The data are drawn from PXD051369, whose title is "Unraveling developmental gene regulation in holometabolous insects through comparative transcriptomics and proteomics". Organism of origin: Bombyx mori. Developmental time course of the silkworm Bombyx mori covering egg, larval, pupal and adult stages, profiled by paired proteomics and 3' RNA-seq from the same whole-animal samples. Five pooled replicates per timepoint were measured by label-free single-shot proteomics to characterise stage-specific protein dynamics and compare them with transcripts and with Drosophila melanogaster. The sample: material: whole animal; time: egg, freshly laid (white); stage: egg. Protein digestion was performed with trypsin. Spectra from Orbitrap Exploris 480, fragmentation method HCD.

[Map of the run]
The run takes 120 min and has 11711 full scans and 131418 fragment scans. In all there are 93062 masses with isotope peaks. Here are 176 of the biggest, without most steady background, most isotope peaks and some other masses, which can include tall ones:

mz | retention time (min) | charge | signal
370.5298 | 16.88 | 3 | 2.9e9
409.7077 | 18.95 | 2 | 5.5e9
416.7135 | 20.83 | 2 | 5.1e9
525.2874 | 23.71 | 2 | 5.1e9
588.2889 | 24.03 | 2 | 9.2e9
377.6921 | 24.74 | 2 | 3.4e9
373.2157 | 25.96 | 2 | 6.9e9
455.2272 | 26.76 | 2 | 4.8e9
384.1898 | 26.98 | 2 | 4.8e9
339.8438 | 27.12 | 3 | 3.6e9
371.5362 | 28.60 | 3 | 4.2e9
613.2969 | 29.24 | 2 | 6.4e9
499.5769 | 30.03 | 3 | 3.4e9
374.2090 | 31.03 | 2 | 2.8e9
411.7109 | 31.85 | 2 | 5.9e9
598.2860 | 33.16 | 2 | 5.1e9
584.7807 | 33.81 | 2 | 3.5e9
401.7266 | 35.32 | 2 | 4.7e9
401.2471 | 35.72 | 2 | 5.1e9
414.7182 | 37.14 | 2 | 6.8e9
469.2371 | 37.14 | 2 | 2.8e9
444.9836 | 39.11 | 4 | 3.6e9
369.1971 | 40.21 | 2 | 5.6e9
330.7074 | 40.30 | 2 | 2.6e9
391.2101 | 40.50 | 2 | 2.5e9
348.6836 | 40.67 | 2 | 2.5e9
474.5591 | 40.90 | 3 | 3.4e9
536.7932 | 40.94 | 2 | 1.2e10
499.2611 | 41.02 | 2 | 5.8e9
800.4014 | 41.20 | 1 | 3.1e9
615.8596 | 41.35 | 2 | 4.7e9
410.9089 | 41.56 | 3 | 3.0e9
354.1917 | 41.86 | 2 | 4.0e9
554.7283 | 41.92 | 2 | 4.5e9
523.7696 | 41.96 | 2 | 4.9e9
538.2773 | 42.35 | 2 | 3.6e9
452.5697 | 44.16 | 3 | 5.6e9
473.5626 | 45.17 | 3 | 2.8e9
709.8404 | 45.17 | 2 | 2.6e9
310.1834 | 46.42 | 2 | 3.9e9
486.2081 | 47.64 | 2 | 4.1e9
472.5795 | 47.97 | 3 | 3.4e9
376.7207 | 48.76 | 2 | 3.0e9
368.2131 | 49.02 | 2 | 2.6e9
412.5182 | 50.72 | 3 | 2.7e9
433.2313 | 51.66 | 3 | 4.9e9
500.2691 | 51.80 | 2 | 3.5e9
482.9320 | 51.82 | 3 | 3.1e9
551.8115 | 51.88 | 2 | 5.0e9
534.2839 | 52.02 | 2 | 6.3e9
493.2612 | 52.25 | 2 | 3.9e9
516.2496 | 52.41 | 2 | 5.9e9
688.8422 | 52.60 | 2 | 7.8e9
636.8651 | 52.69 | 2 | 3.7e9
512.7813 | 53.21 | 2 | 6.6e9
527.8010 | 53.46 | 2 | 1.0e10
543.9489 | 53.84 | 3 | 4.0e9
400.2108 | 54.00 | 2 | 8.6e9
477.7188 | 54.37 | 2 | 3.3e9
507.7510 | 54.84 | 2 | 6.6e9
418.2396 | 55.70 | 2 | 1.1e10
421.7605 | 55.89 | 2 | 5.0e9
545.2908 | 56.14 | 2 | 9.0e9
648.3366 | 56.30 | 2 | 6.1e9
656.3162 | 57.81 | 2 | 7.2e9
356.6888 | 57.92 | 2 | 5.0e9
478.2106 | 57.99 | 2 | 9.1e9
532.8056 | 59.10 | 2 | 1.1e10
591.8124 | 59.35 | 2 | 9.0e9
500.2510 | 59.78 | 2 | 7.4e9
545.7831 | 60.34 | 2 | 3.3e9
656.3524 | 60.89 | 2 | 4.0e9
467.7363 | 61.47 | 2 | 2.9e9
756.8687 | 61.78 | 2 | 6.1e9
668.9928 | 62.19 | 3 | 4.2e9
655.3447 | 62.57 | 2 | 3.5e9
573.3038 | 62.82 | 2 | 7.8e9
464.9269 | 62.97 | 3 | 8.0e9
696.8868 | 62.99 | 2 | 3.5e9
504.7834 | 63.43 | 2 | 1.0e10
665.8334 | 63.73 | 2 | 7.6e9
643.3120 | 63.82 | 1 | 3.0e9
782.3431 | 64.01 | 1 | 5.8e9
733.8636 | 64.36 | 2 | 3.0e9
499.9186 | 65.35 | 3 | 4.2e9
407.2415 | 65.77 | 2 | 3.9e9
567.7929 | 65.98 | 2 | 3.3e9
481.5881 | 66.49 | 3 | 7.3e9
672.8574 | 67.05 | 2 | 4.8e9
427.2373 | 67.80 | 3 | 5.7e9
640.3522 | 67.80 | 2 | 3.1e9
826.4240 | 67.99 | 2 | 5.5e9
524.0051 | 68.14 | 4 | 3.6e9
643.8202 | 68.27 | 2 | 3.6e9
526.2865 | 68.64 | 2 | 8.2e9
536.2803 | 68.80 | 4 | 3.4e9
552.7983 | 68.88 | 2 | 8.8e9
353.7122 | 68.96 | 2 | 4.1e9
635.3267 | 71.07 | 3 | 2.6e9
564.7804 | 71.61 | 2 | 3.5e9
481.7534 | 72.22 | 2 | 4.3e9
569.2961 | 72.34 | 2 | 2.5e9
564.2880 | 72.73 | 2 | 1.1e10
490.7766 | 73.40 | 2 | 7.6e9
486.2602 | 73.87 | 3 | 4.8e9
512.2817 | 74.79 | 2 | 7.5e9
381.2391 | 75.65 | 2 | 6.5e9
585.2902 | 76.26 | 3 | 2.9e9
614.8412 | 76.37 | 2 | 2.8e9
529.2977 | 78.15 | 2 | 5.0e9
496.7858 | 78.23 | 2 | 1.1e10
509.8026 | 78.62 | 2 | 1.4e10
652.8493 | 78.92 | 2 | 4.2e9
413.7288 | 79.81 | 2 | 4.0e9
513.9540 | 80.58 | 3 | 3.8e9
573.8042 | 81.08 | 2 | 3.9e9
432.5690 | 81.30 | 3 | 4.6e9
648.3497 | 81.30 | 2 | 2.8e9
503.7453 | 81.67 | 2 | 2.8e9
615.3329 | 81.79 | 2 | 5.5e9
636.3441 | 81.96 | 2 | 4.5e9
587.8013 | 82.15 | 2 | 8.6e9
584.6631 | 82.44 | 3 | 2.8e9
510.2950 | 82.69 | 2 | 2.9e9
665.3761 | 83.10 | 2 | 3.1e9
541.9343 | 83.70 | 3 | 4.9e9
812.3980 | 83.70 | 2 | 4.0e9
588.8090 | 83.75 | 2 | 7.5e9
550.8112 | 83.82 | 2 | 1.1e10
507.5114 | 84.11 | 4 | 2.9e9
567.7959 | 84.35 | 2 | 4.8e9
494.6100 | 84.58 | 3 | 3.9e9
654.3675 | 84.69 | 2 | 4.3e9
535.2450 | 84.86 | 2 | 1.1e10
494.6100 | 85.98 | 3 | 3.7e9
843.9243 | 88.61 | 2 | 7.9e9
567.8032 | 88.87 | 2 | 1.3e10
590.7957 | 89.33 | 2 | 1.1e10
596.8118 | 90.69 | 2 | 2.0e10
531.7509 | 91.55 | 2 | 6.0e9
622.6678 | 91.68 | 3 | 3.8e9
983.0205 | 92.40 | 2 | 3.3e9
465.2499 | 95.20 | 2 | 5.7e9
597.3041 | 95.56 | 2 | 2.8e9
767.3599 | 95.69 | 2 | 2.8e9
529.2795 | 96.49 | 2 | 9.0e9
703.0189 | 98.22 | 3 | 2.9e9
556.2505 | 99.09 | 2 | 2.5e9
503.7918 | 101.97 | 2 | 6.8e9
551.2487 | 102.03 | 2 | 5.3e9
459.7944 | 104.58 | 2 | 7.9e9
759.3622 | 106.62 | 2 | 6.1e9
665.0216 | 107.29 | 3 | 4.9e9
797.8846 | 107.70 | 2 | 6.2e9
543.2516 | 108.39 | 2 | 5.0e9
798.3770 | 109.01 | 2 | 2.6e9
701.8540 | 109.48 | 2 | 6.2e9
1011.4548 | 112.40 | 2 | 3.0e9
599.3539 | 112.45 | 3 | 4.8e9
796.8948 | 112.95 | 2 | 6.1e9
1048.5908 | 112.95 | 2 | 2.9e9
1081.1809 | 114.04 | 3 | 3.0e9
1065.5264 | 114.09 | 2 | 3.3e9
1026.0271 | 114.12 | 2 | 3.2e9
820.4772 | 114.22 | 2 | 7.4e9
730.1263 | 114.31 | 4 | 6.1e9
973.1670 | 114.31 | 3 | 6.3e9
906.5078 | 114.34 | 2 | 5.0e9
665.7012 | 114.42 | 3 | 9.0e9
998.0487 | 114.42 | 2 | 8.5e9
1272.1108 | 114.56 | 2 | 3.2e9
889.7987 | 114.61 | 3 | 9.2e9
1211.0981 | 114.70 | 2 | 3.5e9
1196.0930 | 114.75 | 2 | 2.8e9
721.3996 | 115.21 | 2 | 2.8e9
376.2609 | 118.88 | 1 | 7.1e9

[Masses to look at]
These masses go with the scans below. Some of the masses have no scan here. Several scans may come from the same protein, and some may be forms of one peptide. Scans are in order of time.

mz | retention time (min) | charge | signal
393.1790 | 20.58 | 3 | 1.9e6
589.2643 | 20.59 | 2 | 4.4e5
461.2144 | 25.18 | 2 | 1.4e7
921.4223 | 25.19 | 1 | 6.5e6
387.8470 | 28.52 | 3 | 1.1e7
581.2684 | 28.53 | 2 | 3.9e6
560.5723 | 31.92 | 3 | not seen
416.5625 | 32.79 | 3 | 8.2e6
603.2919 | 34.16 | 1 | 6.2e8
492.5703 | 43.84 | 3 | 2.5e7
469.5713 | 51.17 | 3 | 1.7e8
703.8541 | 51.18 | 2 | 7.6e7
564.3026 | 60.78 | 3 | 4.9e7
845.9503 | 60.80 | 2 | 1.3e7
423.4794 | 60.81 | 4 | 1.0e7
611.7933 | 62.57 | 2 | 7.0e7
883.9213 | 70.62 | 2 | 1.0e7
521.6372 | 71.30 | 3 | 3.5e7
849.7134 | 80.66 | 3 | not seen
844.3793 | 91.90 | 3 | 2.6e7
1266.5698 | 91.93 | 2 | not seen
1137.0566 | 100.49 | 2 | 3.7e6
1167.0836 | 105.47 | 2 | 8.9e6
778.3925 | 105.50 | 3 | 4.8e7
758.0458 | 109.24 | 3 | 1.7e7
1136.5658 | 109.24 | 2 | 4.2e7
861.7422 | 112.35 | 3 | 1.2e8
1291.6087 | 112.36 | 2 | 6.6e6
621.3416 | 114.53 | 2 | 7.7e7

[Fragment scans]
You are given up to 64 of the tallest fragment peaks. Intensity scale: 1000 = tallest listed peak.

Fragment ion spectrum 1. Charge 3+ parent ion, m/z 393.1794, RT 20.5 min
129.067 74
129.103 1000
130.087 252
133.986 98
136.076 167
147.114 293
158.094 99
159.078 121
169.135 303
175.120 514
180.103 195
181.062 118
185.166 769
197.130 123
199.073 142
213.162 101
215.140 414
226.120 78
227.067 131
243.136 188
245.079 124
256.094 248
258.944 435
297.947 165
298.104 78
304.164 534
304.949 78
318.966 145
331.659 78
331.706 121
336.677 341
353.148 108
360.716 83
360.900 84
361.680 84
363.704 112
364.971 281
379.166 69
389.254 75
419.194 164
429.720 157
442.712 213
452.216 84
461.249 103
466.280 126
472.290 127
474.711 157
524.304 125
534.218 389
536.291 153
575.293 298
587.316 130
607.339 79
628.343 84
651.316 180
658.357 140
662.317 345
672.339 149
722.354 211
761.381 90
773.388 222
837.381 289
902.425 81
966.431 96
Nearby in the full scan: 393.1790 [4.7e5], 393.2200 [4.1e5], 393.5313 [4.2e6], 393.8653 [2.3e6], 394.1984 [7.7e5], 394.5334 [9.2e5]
Peak identities: 175.120 [y1], 304.164 [y2], 419.194 [y3], 534.218 [y4], 662.317 [y5], 331.659 [y5(2+)], 761.381 [y6], 429.720 [y7(2+)], 158.094 [y1-17], 256.094 [b3-64], 353.148 [b4-64], 452.216 [b5-64]
Putative peptide: M(+15.99)GDPVKDDER [confident, 99%]
Likely co-fragmented peptide: VLEDADM(+15.99)NKK, charge 3, m/z 393.53; its peaks: 147.114 [y1], 213.162 [b2], 389.254 [y3], 536.291 [y4], 651.316 [y5], 722.354 [y6], 837.381 [y7], 966.431 [y8]

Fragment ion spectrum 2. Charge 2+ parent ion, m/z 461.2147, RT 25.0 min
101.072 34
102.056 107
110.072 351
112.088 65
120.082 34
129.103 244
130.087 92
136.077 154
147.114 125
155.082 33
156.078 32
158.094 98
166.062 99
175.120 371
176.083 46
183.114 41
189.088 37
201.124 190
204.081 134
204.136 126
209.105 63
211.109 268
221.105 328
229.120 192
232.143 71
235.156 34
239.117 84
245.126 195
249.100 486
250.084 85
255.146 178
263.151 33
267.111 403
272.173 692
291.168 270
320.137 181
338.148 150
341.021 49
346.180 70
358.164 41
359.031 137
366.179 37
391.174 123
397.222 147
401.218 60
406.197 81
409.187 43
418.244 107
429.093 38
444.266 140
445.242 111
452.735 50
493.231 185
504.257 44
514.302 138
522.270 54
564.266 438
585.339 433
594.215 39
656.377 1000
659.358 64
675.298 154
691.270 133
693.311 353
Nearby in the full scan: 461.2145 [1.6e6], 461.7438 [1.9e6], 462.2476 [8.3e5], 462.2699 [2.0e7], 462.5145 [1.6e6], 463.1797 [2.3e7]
Peak identities: 147.114 [y1], 204.136 [y2], 291.168 [y3], 406.197 [y4], 493.231 [y5], 564.266 [y6], 693.311 [y7], 229.120 [b2], 358.164 [b3], 129.103 [y1-18], 130.087 [y1-17], 675.298 [y7-18], 211.109 [b2-18], 102.056 [a1], 201.124 [a2]
Putative peptide: (+42.01)-SVEASDSGK [confident, 99%]

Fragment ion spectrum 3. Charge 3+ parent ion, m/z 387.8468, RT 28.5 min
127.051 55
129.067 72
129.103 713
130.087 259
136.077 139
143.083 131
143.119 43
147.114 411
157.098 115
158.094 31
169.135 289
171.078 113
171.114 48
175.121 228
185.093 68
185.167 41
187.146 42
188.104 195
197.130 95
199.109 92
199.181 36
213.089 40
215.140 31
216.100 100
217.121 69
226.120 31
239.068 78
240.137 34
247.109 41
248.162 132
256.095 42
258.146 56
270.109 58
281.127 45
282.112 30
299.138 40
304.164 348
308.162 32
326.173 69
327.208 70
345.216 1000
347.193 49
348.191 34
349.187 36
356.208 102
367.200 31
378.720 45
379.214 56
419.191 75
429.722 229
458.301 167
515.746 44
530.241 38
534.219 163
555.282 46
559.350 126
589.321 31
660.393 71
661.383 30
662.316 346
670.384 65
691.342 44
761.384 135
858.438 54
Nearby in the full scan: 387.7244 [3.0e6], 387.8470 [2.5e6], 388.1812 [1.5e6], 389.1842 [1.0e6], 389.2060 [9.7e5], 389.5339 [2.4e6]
Compared with scan 1, the neutral mass is about 16.00 Da lighter. Recurring here: scan 1's y1, y2, y3, y4, y5, y6 and y7(2+).
Peak identities: 175.121 [y1], 304.164 [y2], 419.191 [y3], 534.219 [y4], 662.316 [y5], 761.384 [y6], 858.438 [y7], 429.722 [y7(2+)], 515.746 [y9(2+)], 158.094 [y1-17], 270.109 [internal GDP], 555.282 [internal PVKDD]
Putative peptide: MGDPVKDDER [confident, 99%]

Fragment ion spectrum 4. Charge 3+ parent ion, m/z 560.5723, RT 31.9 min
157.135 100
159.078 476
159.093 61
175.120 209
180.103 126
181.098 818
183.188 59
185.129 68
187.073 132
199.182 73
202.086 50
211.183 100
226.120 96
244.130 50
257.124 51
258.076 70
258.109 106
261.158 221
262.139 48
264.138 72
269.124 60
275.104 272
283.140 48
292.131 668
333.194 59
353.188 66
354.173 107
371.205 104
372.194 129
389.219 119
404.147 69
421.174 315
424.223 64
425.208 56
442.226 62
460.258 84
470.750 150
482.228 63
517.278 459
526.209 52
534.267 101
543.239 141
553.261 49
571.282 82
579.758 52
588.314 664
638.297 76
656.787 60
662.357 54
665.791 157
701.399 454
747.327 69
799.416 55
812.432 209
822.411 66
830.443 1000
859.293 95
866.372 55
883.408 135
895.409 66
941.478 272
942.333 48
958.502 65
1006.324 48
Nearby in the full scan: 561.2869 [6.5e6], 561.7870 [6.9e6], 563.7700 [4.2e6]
Peak identities: 333.194 [y2], 534.267 [y4], 662.357 [y5], 799.416 [y6], 579.758 [y9(2+)], 665.791 [y11(2+)], 747.327 [y12(2+)], 187.073 [b2], 656.787 [y11-18(2+)], 159.078 [a2], 159.093 [imm(W)]
Putative peptide: DAYGDEDDHKNSWK [fairly confident, 90%]
Likely co-fragmented peptide: YQELAGAQNK, charge 2, m/z 561.29; its peaks: 261.158 [y2], 292.131 [b2], 421.174 [b3], 517.278 [y5], 588.314 [y6], 701.399 [y7], 830.443 [y8], 958.502 [y9]

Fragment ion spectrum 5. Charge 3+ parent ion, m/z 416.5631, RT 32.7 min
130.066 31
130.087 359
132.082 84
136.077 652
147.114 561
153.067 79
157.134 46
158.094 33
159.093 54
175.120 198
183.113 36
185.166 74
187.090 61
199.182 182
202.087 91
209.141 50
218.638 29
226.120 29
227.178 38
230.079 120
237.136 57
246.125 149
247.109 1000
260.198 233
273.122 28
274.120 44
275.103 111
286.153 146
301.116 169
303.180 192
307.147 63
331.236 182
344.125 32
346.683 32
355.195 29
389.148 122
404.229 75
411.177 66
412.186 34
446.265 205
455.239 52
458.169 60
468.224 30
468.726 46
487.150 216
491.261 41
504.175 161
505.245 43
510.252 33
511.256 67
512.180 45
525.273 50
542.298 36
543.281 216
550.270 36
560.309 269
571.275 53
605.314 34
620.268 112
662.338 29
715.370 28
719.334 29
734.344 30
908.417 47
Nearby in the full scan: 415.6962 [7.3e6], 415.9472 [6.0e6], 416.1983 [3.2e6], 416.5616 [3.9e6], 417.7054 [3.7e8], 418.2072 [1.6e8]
Peak identities: 147.114 [y1], 307.147 [y2], 550.270 [y4], 908.417 [y7], 511.256 [y8(2+)], 227.178 [b2], 130.087 [y1-17], 199.182 [a2]
Putative peptide: LILDDKKDC(+57.02)K [confident, 99%]

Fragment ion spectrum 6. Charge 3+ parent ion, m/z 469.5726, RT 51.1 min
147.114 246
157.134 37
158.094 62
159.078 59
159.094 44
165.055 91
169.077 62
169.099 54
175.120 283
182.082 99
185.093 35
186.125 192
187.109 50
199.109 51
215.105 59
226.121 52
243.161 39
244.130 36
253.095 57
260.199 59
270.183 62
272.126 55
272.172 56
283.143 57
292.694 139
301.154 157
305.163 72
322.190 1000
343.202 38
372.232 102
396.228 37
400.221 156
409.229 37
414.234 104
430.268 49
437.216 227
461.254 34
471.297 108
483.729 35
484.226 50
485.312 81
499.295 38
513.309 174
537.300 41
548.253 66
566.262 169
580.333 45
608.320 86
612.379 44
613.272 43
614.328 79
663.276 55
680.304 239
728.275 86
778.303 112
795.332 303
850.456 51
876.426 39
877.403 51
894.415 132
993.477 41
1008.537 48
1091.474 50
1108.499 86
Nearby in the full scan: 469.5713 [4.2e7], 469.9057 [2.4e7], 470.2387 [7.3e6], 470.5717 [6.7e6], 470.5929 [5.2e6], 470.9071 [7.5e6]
Peak identities: 175.120 [y1], 322.190 [y2], 437.216 [y3], 566.262 [y4], 680.304 [y5], 795.332 [y6], 993.477 [y8], 1108.499 [y9], 414.234 [b4], 513.309 [b5], 612.379 [b6], 158.094 [y1-17], 305.163 [y2-17], 548.253 [y4-18], 663.276 [y5-17], 778.303 [y6-17], 1091.474 [y9-17], 396.228 [b4-18], 199.109 [b4-17(2+)], 485.312 [a5], 186.125 [internal GK], 187.109 [internal DV-28], 215.105 [internal DV], 244.130 [internal KD], 301.154 [internal GKD], 343.202 [internal KDV], 400.221 [internal GKDV]
Putative peptide: IGKDVVN(+0.98)NEDFR [confident, 98%]

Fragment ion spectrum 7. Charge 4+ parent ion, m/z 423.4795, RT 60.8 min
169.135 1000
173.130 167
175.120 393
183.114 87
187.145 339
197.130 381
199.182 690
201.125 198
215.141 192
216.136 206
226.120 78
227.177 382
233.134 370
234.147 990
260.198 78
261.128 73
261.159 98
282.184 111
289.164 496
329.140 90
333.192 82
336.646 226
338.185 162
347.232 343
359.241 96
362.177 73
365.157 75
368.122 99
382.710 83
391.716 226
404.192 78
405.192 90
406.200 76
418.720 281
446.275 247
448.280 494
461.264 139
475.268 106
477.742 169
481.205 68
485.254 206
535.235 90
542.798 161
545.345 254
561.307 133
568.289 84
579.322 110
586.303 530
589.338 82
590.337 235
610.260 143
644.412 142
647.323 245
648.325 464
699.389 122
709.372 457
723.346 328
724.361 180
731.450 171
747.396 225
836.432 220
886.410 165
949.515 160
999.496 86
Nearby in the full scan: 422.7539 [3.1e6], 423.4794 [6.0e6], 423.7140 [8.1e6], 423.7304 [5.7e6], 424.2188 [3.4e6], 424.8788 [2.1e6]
Peak identities: 234.147 [y2], 347.232 [y3], 448.280 [y4], 579.322 [y5], 227.177 [b2], 836.432 [b7], 418.720 [b7(2+)], 949.515 [b8], 216.136 [y2-18], 561.307 [y5-18], 199.182 [a2], 368.122 [internal HDD], 481.205 [internal HDDL]
Putative peptide: IINKHDDLYMTLSK [confident, 99%]

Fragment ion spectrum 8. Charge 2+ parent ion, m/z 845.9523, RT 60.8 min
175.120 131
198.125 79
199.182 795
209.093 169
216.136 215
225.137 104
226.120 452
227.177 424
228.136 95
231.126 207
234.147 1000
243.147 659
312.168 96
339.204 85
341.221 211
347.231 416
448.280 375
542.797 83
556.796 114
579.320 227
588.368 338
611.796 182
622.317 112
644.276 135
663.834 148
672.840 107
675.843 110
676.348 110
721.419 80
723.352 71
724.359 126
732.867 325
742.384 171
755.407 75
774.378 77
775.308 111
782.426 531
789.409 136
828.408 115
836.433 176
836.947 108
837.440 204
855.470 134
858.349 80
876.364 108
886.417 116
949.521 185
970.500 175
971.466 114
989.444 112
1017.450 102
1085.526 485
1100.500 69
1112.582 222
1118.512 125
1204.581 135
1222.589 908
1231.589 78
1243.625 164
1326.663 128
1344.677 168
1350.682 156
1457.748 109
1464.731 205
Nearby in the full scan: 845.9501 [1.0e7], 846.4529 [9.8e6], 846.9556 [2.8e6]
The same neutral mass as scan 7, at another charge and at about the same time. The peaks in common include scan 7's b2, b7, b8, y2, y3, y4 and y5.
Peak identities: 234.147 [y2], 347.231 [y3], 448.280 [y4], 579.320 [y5], 742.384 [y6], 855.470 [y7], 970.500 [y8], 1085.526 [y9], 1222.589 [y10], 611.796 [y10(2+)], 1350.682 [y11], 675.843 [y11(2+)], 1464.731 [y12], 732.867 [y12(2+)], 789.409 [y13(2+)], 227.177 [b2], 341.221 [b3], 836.433 [b7], 949.521 [b8], 1112.582 [b9], 556.796 [b9(2+)], 1243.625 [b10], 622.317 [b10(2+)], 1344.677 [b11], 672.840 [b11(2+)], 1457.748 [b12], 216.136 [y2-18], 1204.581 [y10-18], 724.359 [y12-17(2+)], 588.368 [b5-18], 1326.663 [b11-18], 663.834 [b11-18(2+)], 199.182 [a2], 836.947 [precursor-18(2+)], 837.440 [precursor-17(2+)], 228.136 [internal IN], 243.147 [internal NK], 676.348 [y11(2+) M+1]
Putative peptide: IINKHDDLYMTLSK [confident, 99%]

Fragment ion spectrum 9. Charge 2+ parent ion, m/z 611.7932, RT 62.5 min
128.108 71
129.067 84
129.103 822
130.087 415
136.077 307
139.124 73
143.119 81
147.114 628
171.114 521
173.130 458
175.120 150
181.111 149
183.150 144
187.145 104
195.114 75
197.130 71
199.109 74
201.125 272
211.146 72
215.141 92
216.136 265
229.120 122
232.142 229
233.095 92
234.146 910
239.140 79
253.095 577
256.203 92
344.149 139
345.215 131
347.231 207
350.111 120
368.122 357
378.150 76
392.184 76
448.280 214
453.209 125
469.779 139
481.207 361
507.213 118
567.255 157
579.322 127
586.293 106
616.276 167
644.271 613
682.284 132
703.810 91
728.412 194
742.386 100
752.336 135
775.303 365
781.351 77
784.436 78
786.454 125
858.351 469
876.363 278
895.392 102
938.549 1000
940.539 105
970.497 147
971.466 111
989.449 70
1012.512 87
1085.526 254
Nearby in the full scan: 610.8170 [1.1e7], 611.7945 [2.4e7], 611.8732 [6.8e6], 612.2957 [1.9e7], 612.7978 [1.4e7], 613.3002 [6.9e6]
Compared with scan 7, the neutral mass is about 468.32 Da lighter. Recurring here: scan 7's y2, y3, y4 and y5. Shifted by that mass: scan 7's b7 to 368.122 (b3 here), b8 to 481.207 (b4 here).
Peak identities: 147.114 [y1], 234.146 [y2], 347.231 [y3], 448.280 [y4], 579.322 [y5], 742.386 [y6], 970.497 [y8], 1085.526 [y9], 253.095 [b2], 368.122 [b3], 481.207 [b4], 644.271 [b5], 876.363 [b7], 989.449 [b8], 129.103 [y1-18], 130.087 [y1-17], 216.136 [y2-18], 350.111 [b3-18], 858.351 [b7-18], 453.209 [a4], 616.276 [a5], 173.130 [internal LS-28], 187.145 [internal TL-28], 197.130 [internal TL-18], 201.125 [internal LS], 215.141 [internal TL], 229.120 [internal DL], 233.095 [internal MT], 344.149 [internal DDL], 392.184 [internal DLY], 507.213 [internal DDLY], 136.077 [imm(Y)]
Putative peptide: HDDLYMTLSK [confident, 99%]

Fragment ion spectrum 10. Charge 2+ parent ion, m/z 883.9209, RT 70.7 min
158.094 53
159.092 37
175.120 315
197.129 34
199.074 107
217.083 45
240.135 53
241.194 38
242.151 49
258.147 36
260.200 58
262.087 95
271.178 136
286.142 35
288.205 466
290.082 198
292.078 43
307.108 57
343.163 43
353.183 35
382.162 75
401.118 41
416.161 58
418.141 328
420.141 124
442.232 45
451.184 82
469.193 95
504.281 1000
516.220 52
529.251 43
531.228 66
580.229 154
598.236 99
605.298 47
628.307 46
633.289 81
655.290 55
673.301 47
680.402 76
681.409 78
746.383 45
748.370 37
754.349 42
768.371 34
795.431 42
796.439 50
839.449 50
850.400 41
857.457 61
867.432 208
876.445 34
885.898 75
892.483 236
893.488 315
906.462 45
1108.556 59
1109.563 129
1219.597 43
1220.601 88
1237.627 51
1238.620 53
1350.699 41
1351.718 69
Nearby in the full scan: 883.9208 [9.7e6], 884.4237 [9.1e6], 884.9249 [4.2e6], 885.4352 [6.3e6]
Peak identities: 260.200 [y2], 680.402 [y6], 795.431 [y7], 892.483 [y8], 1108.556 [y10], 290.082 [b2], 418.141 [b3], 531.228 [b4], 1219.597 [y11-17], 401.118 [b3-17], 262.087 [a2]
Putative peptide: C(+57.02)EQLQSEPDGSYIIK [confident, 99%]

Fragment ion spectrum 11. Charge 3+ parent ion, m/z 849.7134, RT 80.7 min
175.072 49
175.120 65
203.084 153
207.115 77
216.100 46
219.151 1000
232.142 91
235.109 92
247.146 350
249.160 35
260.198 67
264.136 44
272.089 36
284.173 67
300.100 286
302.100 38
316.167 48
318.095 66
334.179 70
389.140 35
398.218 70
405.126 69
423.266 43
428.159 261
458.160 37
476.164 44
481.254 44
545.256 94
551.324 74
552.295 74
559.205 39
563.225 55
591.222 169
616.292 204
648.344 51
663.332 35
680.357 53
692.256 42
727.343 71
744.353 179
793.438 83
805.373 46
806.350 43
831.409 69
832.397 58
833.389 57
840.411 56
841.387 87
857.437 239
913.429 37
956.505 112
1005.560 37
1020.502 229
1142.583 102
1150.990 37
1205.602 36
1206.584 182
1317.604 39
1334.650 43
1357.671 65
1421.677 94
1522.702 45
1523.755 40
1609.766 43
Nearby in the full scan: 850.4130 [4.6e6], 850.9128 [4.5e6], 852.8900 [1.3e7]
Peak identities: 284.173 [y2], 398.218 [y3], 545.256 [y4], 616.292 [y5], 744.353 [y6], 857.437 [y7], 1020.502 [y8], 1206.584 [y9], 1334.650 [y10], 1421.677 [y11], 1609.766 [y13], 805.373 [y13(2+)], 913.429 [y15(2+)], 1150.990 [y20(2+)], 247.146 [b2], 334.179 [b3], 481.254 [y4-64], 552.295 [y5-64], 680.357 [y6-64], 793.438 [y7-64], 840.411 [y7-17], 956.505 [y8-64], 1142.583 [y9-64], 1317.604 [y10-17], 1357.671 [y11-64], 316.167 [b3-18], 219.151 [a2], 175.072 [internal SS], 207.115 [internal FS-28], 216.100 [internal SQ], 235.109 [internal FS], 302.100 [internal DDA], 318.095 [internal SDD], 405.126 [internal SSDD]
Putative peptide: VFSSDDATDSTSQWYLQAM(+15.99)NHK [confident, 99%]

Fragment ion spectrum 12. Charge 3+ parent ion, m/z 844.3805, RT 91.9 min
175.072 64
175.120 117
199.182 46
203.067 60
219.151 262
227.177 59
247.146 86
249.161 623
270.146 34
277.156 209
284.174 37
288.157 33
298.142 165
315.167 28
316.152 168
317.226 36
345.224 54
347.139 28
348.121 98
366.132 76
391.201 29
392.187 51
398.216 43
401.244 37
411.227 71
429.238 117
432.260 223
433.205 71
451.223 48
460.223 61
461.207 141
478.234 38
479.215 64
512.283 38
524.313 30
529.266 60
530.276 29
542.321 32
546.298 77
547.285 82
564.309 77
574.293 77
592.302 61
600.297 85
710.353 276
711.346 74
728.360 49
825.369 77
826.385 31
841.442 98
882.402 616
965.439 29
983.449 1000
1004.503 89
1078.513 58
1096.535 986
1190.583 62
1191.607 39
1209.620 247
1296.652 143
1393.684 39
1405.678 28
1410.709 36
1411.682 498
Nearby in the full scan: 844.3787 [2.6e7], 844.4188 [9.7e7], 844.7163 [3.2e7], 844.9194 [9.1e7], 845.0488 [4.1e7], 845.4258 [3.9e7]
Compared with scan 11, this peptide measures about 16.00 Da lighter. Recurring here: scan 11's b2, y2 and y3. Moved by the same mass: that scan's y5 to 600.297, y6 to 728.360, y7 to 841.442, y8 to 1004.503, y9 to 1190.583.
Peak identities: 284.174 [y2], 398.216 [y3], 600.297 [y5], 728.360 [y6], 841.442 [y7], 1004.503 [y8], 1190.583 [y9], 1405.678 [y11], 247.146 [b2], 219.151 [a2]
Putative peptide: VFSSDDATDSTSQWYLQAMNHK [fairly confident, 90%]
Likely co-fragmented peptide: LYNSILTGDYDSAVR, charge 2, m/z 843.92; its peaks: 175.120 [y1], 277.156 [b2], 345.224 [y3], 391.201 [b3], 432.260 [y4], 478.234 [b4], 547.285 [y5], 710.353 [y6], 882.402 [y8], 983.449 [y9], 1096.535 [y10], 1209.620 [y11], 1296.652 [y12]

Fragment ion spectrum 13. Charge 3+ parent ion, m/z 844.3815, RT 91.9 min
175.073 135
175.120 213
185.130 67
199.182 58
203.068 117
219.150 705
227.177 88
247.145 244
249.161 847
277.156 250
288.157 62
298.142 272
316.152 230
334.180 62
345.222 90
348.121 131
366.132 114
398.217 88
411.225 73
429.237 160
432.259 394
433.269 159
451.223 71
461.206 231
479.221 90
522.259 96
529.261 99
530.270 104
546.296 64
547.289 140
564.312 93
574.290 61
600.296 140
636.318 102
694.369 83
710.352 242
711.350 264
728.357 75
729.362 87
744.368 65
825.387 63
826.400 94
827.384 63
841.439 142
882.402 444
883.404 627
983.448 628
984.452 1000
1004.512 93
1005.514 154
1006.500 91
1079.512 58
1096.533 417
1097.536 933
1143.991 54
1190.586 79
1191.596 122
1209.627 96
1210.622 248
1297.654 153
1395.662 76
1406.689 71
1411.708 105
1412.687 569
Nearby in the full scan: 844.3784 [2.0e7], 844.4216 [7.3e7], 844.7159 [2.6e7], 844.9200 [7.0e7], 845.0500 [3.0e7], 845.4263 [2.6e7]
Same precursor as scan 12 and at about the same time. Recurring here: scan 12's b2, y3, y5, y6, y7, y8 and y9.
Peak identities: 398.217 [y3], 529.261 [y4], 600.296 [y5], 728.357 [y6], 841.439 [y7], 1004.512 [y8], 1190.586 [y9], 247.145 [b2], 334.180 [b3], 219.150 [a2]
Putative peptide: VFSSDDATDSTSQWYLQAMNHK [fairly confident, 90%]
Likely co-fragmented peptide: LYNSILTGDYDSAVR, charge 2, m/z 843.92; its peaks: 175.120 [y1], 277.156 [b2], 432.259 [y4], 547.289 [y5], 710.352 [y6], 882.402 [y8], 983.448 [y9], 1096.533 [y10], 1209.627 [y11]

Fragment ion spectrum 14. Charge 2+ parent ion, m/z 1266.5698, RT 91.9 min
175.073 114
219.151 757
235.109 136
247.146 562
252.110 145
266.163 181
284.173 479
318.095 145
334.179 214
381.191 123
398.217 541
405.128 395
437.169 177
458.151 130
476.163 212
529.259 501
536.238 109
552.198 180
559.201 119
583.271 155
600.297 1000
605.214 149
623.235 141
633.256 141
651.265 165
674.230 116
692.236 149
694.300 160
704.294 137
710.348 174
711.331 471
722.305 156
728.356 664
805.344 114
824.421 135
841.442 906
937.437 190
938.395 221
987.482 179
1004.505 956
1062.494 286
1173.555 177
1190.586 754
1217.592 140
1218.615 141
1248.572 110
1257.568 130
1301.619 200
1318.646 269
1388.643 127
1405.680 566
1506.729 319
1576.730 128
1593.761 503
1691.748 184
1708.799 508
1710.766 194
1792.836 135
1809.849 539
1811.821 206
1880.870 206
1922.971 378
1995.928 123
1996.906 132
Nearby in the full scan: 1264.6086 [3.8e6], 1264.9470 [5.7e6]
Peak identities: 284.173 [y2], 398.217 [y3], 529.259 [y4], 600.297 [y5], 728.356 [y6], 841.442 [y7], 1004.505 [y8], 1190.586 [y9], 1318.646 [y10], 1405.680 [y11], 1506.729 [y12], 1593.761 [y13], 1708.799 [y14], 1809.849 [y15], 1880.870 [y16], 247.146 [b2], 334.179 [b3], 536.238 [b5], 651.265 [b6], 722.305 [b7], 266.163 [y2-18], 381.191 [y3-17], 583.271 [y5-17], 711.331 [y6-17], 824.421 [y7-17], 987.482 [y8-17], 1173.555 [y9-17], 1301.619 [y10-17], 1388.643 [y11-17], 1576.730 [y13-17], 1691.748 [y14-17], 633.256 [b6-18], 704.294 [b7-18], 805.344 [b8-18], 219.151 [a2], 1257.568 [precursor-17(2+)], 175.073 [internal SS], 235.109 [internal FS], 252.110 [internal NH], 318.095 [internal SDD], 405.128 [internal SSDD], 437.169 [internal FSSD]
Putative peptide: VFSSDDATDSTSQWYLQAMNHK selected as M+1 [confident, 99%]

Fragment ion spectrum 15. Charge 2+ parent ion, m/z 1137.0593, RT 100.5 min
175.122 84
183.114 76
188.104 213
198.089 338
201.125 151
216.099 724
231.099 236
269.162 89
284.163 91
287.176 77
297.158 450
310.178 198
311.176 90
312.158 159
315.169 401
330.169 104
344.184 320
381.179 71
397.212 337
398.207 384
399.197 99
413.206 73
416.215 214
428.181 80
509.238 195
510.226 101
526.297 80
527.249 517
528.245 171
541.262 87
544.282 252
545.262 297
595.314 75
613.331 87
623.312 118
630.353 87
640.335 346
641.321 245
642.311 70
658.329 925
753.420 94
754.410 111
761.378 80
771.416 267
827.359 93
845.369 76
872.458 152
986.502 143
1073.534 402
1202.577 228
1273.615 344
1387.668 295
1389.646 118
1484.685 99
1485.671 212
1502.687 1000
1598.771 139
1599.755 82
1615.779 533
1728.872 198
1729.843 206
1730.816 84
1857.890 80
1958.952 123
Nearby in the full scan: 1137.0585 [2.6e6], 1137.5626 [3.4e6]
Peak identities: 310.178 [y2], 397.212 [y3], 544.282 [y4], 658.329 [y5], 872.458 [y7], 986.502 [y8], 1073.534 [y9], 1202.577 [y10], 1273.615 [y11], 1387.668 [y12], 1728.872 [y15], 1857.890 [y16], 1958.952 [y17], 216.099 [b2], 315.169 [b3], 416.215 [b4], 545.262 [b5], 771.416 [b7], 1502.687 [b14], 1615.779 [b15], 1729.843 [b16], 198.089 [b2-18], 297.158 [b3-18], 398.207 [b4-18], 399.197 [b4-17], 527.249 [b5-18], 640.335 [b6-18], 641.321 [b6-17], 753.420 [b7-18], 754.410 [b7-17], 1484.685 [b14-18], 1485.671 [b14-17], 1598.771 [b15-17], 188.104 [a2], 287.176 [a3], 183.114 [internal TV-18], 201.125 [internal TV], 231.099 [internal TE], 312.158 [internal VTE-18], 330.169 [internal VTE], 344.184 [internal TEL]
Putative peptide: NTVTELLN(+0.98)NAESNTINFSYK [fairly confident, 90%]; else NTVTELLNN(+0.98)AESNTINFSYK [doubtful, 10%]

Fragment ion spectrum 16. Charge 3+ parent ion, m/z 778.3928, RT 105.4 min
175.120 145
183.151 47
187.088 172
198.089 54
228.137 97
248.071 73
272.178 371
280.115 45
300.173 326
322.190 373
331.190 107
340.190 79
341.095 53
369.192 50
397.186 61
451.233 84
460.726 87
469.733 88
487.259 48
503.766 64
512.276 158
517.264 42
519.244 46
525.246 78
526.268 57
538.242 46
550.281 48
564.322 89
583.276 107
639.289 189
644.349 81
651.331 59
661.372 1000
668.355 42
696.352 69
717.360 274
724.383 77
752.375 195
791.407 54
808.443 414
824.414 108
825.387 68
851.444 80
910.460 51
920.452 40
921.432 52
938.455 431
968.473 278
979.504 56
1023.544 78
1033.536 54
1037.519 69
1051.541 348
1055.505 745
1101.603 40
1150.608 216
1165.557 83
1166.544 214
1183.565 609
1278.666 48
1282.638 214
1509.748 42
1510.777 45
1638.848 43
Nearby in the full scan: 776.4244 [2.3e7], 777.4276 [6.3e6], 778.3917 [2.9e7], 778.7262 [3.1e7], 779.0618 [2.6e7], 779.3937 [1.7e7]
Peak identities: 175.120 [y1], 322.190 [y2], 451.233 [y3], 564.322 [y4], 661.372 [y5], 331.190 [y5(2+)], 808.443 [y6], 968.473 [y7], 1055.505 [y8], 1183.565 [y9], 1282.638 [y10], 300.173 [b2], 696.352 [b6], 824.414 [b7], 938.455 [b8], 469.733 [b8(2+)], 1051.541 [b9], 526.268 [b9(2+)], 1150.608 [b10], 1278.666 [b11], 644.349 [y5-17], 1165.557 [y9-18], 1166.544 [y9-17], 583.276 [y9-18(2+)], 920.452 [b8-18], 921.432 [b8-17], 460.726 [b8-18(2+)], 1033.536 [b9-18], 517.264 [b9-18(2+)], 272.178 [a2], 668.355 [a6], 910.460 [a8], 1023.544 [a9], 228.137 [internal NI], 248.071 [internal SC(+57.02)], 340.190 [internal PLE], 397.186 [internal TTGH], 487.259 [internal FPLE]
Putative peptide: LWTTGHQNIVQSC(+57.02)FPLEFR [confident, 99%]

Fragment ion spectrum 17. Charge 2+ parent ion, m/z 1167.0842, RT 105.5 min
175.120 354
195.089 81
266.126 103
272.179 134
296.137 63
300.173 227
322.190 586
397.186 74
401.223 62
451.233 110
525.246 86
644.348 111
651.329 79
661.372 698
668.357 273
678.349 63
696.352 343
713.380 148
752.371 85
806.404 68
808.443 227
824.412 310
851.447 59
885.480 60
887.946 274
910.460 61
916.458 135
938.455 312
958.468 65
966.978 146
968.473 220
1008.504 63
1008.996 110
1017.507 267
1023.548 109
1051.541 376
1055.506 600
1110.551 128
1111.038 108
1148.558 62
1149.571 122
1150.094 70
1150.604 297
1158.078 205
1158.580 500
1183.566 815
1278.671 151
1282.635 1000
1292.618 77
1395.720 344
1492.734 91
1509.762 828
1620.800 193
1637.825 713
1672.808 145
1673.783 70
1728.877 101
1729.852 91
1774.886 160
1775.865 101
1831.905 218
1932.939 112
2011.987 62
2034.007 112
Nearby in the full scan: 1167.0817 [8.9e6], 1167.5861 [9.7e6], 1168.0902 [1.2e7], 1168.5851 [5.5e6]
Same neutral mass as scan 16, at another charge and at about the same time. Shared peaks include scan 16's y2, y3, y5, y6, y7, y8, y9 and y10.
Peak identities: 175.120 [y1], 322.190 [y2], 451.233 [y3], 661.372 [y5], 808.443 [y6], 968.473 [y7], 1055.506 [y8], 1183.566 [y9], 1282.635 [y10], 1395.720 [y11], 1509.762 [y12], 1637.825 [y13], 1774.886 [y14], 887.946 [y14(2+)], 1831.905 [y15], 916.458 [y15(2+)], 1932.939 [y16], 966.978 [y16(2+)], 2034.007 [y17], 1017.507 [y17(2+)], 1110.551 [y18(2+)], 300.173 [b2], 401.223 [b3], 696.352 [b6], 824.412 [b7], 938.455 [b8], 1051.541 [b9], 1150.604 [b10], 1278.671 [b11], 1672.808 [b14], 2011.987 [b17], 644.348 [y5-17], 1492.734 [y12-17], 1620.800 [y13-17], 958.468 [y16-17(2+)], 1008.504 [y17-18(2+)], 1008.996 [y17-17(2+)], 806.404 [b7-18], 272.179 [a2], 668.357 [a6], 910.460 [a8], 1023.548 [a9], 1158.078 [precursor-18(2+)], 1158.580 [precursor-17(2+)], 195.089 [internal GH], 266.126 [internal HQ], 296.137 [internal TGH], 397.186 [internal TTGH]
Putative peptide: LWTTGHQNIVQSC(+57.02)FPLEFR [confident, 99%]

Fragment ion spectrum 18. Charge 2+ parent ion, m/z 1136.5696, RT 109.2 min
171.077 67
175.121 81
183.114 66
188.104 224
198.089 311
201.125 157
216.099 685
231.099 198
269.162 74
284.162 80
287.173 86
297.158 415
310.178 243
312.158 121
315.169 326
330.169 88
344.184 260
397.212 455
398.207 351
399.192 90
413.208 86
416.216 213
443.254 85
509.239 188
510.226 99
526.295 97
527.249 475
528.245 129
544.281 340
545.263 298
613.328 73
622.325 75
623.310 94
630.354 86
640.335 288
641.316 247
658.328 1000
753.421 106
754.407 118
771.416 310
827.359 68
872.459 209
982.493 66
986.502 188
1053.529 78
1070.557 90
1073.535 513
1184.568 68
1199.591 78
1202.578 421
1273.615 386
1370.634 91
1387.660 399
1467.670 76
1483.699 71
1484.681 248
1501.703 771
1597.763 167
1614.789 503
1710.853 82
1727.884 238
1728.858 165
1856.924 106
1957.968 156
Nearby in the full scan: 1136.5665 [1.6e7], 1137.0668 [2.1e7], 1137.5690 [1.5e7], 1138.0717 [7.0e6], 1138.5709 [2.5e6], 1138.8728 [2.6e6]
Against scan 15, this peptide measures about 0.98 Da lighter. Shared peaks include scan 15's y4, y5, y7, y8, y9, y10, y11 and y12. Moved by the same mass: scan 15's b16 to 1728.858, y15 to 1727.884, y16 to 1856.924, y17 to 1957.968.
Peak identities: 310.178 [y2], 397.212 [y3], 544.281 [y4], 658.328 [y5], 872.459 [y7], 986.502 [y8], 1073.535 [y9], 1202.578 [y10], 1273.615 [y11], 1387.660 [y12], 1727.884 [y15], 1856.924 [y16], 1957.968 [y17], 216.099 [b2], 315.169 [b3], 416.216 [b4], 545.263 [b5], 1070.557 [b10], 1199.591 [b11], 1728.858 [b16], 1184.568 [y10-18], 1370.634 [y12-17], 198.089 [b2-18], 297.158 [b3-18], 398.207 [b4-18], 399.192 [b4-17], 527.249 [b5-18], 640.335 [b6-18], 641.316 [b6-17], 753.421 [b7-18], 754.407 [b7-17], 982.493 [b9-17], 1053.529 [b10-17], 1483.699 [b14-18], 1710.853 [b16-18], 188.104 [a2], 287.173 [a3], 183.114 [internal TV-18], 201.125 [internal TV], 231.099 [internal TE], 312.158 [internal VTE-18], 330.169 [internal VTE], 344.184 [internal TEL], 443.254 [internal VTEL]
Putative peptide: NTVTELLNNAESNTINFSYK [confident, 99%]

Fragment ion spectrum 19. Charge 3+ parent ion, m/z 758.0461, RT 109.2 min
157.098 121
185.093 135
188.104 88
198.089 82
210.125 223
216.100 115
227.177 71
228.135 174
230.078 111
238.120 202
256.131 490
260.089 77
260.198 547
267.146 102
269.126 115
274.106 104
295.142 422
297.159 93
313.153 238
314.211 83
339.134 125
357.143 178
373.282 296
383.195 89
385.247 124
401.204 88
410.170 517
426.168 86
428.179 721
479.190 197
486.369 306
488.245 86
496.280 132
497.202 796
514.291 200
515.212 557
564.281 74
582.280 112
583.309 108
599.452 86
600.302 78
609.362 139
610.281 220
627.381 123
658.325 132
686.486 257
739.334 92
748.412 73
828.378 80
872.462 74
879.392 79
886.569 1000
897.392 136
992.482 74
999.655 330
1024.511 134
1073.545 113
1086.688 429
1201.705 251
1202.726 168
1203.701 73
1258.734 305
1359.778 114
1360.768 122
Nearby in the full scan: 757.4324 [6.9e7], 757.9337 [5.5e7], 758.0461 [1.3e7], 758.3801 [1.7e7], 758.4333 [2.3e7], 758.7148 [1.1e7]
Same neutral mass as scan 18, in a different charge state and at about the same time. Shared peaks include that scan's b2, y5, y7 and y9.
Peak identities: 658.325 [y5], 872.462 [y7], 1073.545 [y9], 216.100 [b2], 198.089 [b2-18], 297.159 [b3-18], 188.104 [a2]
Putative peptide: NTVTELLNNAESNTINFSYK [tentative, 60%]

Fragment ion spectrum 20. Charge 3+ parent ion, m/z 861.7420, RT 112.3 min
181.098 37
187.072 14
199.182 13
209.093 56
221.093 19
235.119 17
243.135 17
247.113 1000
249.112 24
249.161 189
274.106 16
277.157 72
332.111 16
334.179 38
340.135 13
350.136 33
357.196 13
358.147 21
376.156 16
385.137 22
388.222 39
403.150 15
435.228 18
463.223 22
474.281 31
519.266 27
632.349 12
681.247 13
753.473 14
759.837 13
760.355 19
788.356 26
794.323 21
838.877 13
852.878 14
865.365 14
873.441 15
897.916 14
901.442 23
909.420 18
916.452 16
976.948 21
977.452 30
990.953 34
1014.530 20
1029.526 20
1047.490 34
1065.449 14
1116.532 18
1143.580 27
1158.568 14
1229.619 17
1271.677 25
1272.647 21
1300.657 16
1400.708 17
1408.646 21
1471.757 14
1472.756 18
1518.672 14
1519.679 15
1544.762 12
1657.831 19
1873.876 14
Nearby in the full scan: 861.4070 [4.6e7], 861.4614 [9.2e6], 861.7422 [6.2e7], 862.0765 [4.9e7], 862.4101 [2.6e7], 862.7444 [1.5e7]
Peak identities: 247.113 [y2], 376.156 [y3], 277.157 [b2], 334.179 [b3], 463.223 [b4], 794.323 [b7], 865.365 [b8], 1065.449 [b10], 897.916 [b16(2+)], 990.953 [b17(2+)], 1047.490 [b18(2+)], 358.147 [y3-18], 249.161 [a2], 435.228 [a4], 187.072 [internal GE], 221.093 [internal YG], 235.119 [internal PH], 243.135 [internal IE], 274.106 [internal GES], 332.111 [internal SED], 350.136 [internal YGE], 357.196 [internal GWL], 403.150 [internal GESE], 788.356 [internal PHYFGW]
Putative peptide: IYGESEDAAEKPHYFGWLIEPM selected as M+1 [confident, 99%]

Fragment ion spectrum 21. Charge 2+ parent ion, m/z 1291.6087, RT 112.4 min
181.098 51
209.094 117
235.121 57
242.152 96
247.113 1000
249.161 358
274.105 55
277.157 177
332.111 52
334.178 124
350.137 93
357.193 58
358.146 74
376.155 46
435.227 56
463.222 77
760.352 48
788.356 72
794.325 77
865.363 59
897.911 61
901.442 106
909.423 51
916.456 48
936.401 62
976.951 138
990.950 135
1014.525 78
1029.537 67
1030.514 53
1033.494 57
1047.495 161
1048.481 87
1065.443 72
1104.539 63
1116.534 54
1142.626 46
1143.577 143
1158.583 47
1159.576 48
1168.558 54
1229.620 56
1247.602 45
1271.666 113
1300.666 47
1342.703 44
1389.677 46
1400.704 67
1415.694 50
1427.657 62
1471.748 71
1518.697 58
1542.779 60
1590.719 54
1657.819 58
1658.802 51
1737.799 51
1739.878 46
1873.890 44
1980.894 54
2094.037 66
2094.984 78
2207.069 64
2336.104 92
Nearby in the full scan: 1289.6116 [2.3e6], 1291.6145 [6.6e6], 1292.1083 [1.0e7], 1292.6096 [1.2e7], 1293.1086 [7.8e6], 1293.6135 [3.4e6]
Peak identities: 247.113 [y2], 376.155 [y3], 1389.677 [y11], 277.157 [b2], 334.178 [b3], 463.222 [b4], 794.325 [b7], 865.363 [b8], 936.401 [b9], 1065.443 [b10], 1427.657 [b13], 1590.719 [b14], 1737.799 [b15], 897.911 [b16(2+)], 1980.894 [b17], 990.950 [b17(2+)], 1047.495 [b18(2+)], 2207.069 [b19], 2336.104 [b20], 1168.558 [b20(2+)], 358.146 [y3-18], 249.161 [a2], 435.227 [a4], 235.121 [internal PH], 274.105 [internal GES], 332.111 [internal SED], 350.137 [internal YGE], 357.193 [internal GWL], 788.356 [internal PHYFGW]
Putative peptide: IYGESEDAAEKPHYFGWLIEPM [confident, 99%]

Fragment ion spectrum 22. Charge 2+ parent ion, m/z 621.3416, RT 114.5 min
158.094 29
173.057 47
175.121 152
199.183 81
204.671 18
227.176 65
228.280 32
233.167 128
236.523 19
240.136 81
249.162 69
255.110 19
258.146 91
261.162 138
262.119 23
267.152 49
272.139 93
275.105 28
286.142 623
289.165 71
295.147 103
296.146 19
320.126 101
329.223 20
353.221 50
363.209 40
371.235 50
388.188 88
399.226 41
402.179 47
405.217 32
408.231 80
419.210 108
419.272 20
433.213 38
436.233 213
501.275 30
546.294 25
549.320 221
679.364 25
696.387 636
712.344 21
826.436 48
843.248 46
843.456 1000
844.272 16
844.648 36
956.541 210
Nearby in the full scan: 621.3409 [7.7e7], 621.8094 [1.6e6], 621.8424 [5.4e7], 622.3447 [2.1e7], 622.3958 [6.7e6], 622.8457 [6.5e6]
Peak identities: 175.121 [y1], 289.165 [y2], 436.233 [y3], 549.320 [y4], 696.387 [y5], 843.456 [y6], 956.541 [y7], 173.057 [b2], 286.142 [b3], 399.226 [b4], 546.294 [b5], 158.094 [y1-17], 272.139 [y2-17], 419.210 [y3-17], 679.364 [y5-17], 826.436 [y6-17], 258.146 [a3], 199.183 [internal LL-28], 227.176 [internal LL], 233.167 [internal LF-28], 261.162 [internal LF], 262.119 [internal FN], 267.152 [internal FF-28], 295.147 [internal FF], 408.231 [internal LFF]
Putative peptide: GDLLFFIFNR [confident, 99%]

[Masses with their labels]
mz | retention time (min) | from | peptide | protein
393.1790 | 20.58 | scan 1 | M(+15.99)GDPVKDDER | 30K protein 15 (H9B448)
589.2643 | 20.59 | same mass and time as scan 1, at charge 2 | M(+15.99)GDPVKDDER | 30K protein 15 (H9B448)
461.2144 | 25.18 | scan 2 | (+42.01)-SVEASDSGK | 30K protein 15 (H9B448)
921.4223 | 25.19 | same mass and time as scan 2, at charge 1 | (+42.01)-SVEASDSGK | 30K protein 15 (H9B448)
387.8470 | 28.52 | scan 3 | MGDPVKDDER | 30K protein 15 (H9B448)
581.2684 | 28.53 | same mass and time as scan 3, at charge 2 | MGDPVKDDER | 30K protein 15 (H9B448)
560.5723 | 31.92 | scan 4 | DAYGDEDDHKNSWK | 30K protein 15 (H9B448)
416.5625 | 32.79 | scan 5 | LILDDKKDC(+57.02)K | 30K protein 15 (H9B448)
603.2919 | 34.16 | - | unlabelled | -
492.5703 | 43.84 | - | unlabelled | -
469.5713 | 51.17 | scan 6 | IGKDVVN(+0.98)NEDFR | 30K protein 15 (H9B448)
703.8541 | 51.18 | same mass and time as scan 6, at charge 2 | IGKDVVN(+0.98)NEDFR | 30K protein 15 (H9B448)
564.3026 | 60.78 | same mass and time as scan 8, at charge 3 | IINKHDDLYMTLSK | 30K protein 15 (H9B448)
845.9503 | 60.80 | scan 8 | IINKHDDLYMTLSK | 30K protein 15 (H9B448)
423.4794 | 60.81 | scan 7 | IINKHDDLYMTLSK | 30K protein 15 (H9B448)
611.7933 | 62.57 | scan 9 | HDDLYMTLSK | 30K protein 15 (H9B448)
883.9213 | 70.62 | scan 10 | C(+57.02)EQLQSEPDGSYIIK | 30K protein 15 (H9B448)
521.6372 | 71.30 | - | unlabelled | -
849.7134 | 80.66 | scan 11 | VFSSDDATDSTSQWYLQAM(+15.99)NHK | 30K protein 15 (H9B448)
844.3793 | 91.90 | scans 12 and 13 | VFSSDDATDSTSQWYLQAMNHK | 30K protein 15 (H9B448)
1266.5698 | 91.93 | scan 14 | VFSSDDATDSTSQWYLQAMNHK selected as M+1 | 30K protein 15 (H9B448)
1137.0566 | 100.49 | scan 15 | NTVTELLN(+0.98)NAESNTINFSYK (site uncertain) | 30K protein 15 (H9B448)
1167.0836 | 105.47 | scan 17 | LWTTGHQNIVQSC(+57.02)FPLEFR | 30K protein 15 (H9B448)
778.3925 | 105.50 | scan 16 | LWTTGHQNIVQSC(+57.02)FPLEFR | 30K protein 15 (H9B448)
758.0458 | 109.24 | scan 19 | NTVTELLNNAESNTINFSYK (uncertain) | 30K protein 15 (H9B448), if the peptide is right
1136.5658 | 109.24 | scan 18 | NTVTELLNNAESNTINFSYK | 30K protein 15 (H9B448)
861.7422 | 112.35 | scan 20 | IYGESEDAAEKPHYFGWLIEPM selected as M+1 | 30K protein 15 (H9B448)
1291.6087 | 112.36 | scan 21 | IYGESEDAAEKPHYFGWLIEPM | 30K protein 15 (H9B448)
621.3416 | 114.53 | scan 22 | GDLLFFIFNR | 30K protein 15 (H9B448)

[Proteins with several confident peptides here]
- Scans 1, 2, 3, 4, 5, 6, 7, 8, 9, 10, 11, 12, 13, 14, 15, 16, 17, 18, 20, 21 and 22: 13 peptides of 30K protein 15 (101746088, H9B448). These scans cover residues 20-28, 49-126, 135-148, 173-182, 184-215 and 223-256 of its 256 residues. Scan 19 may belong here too.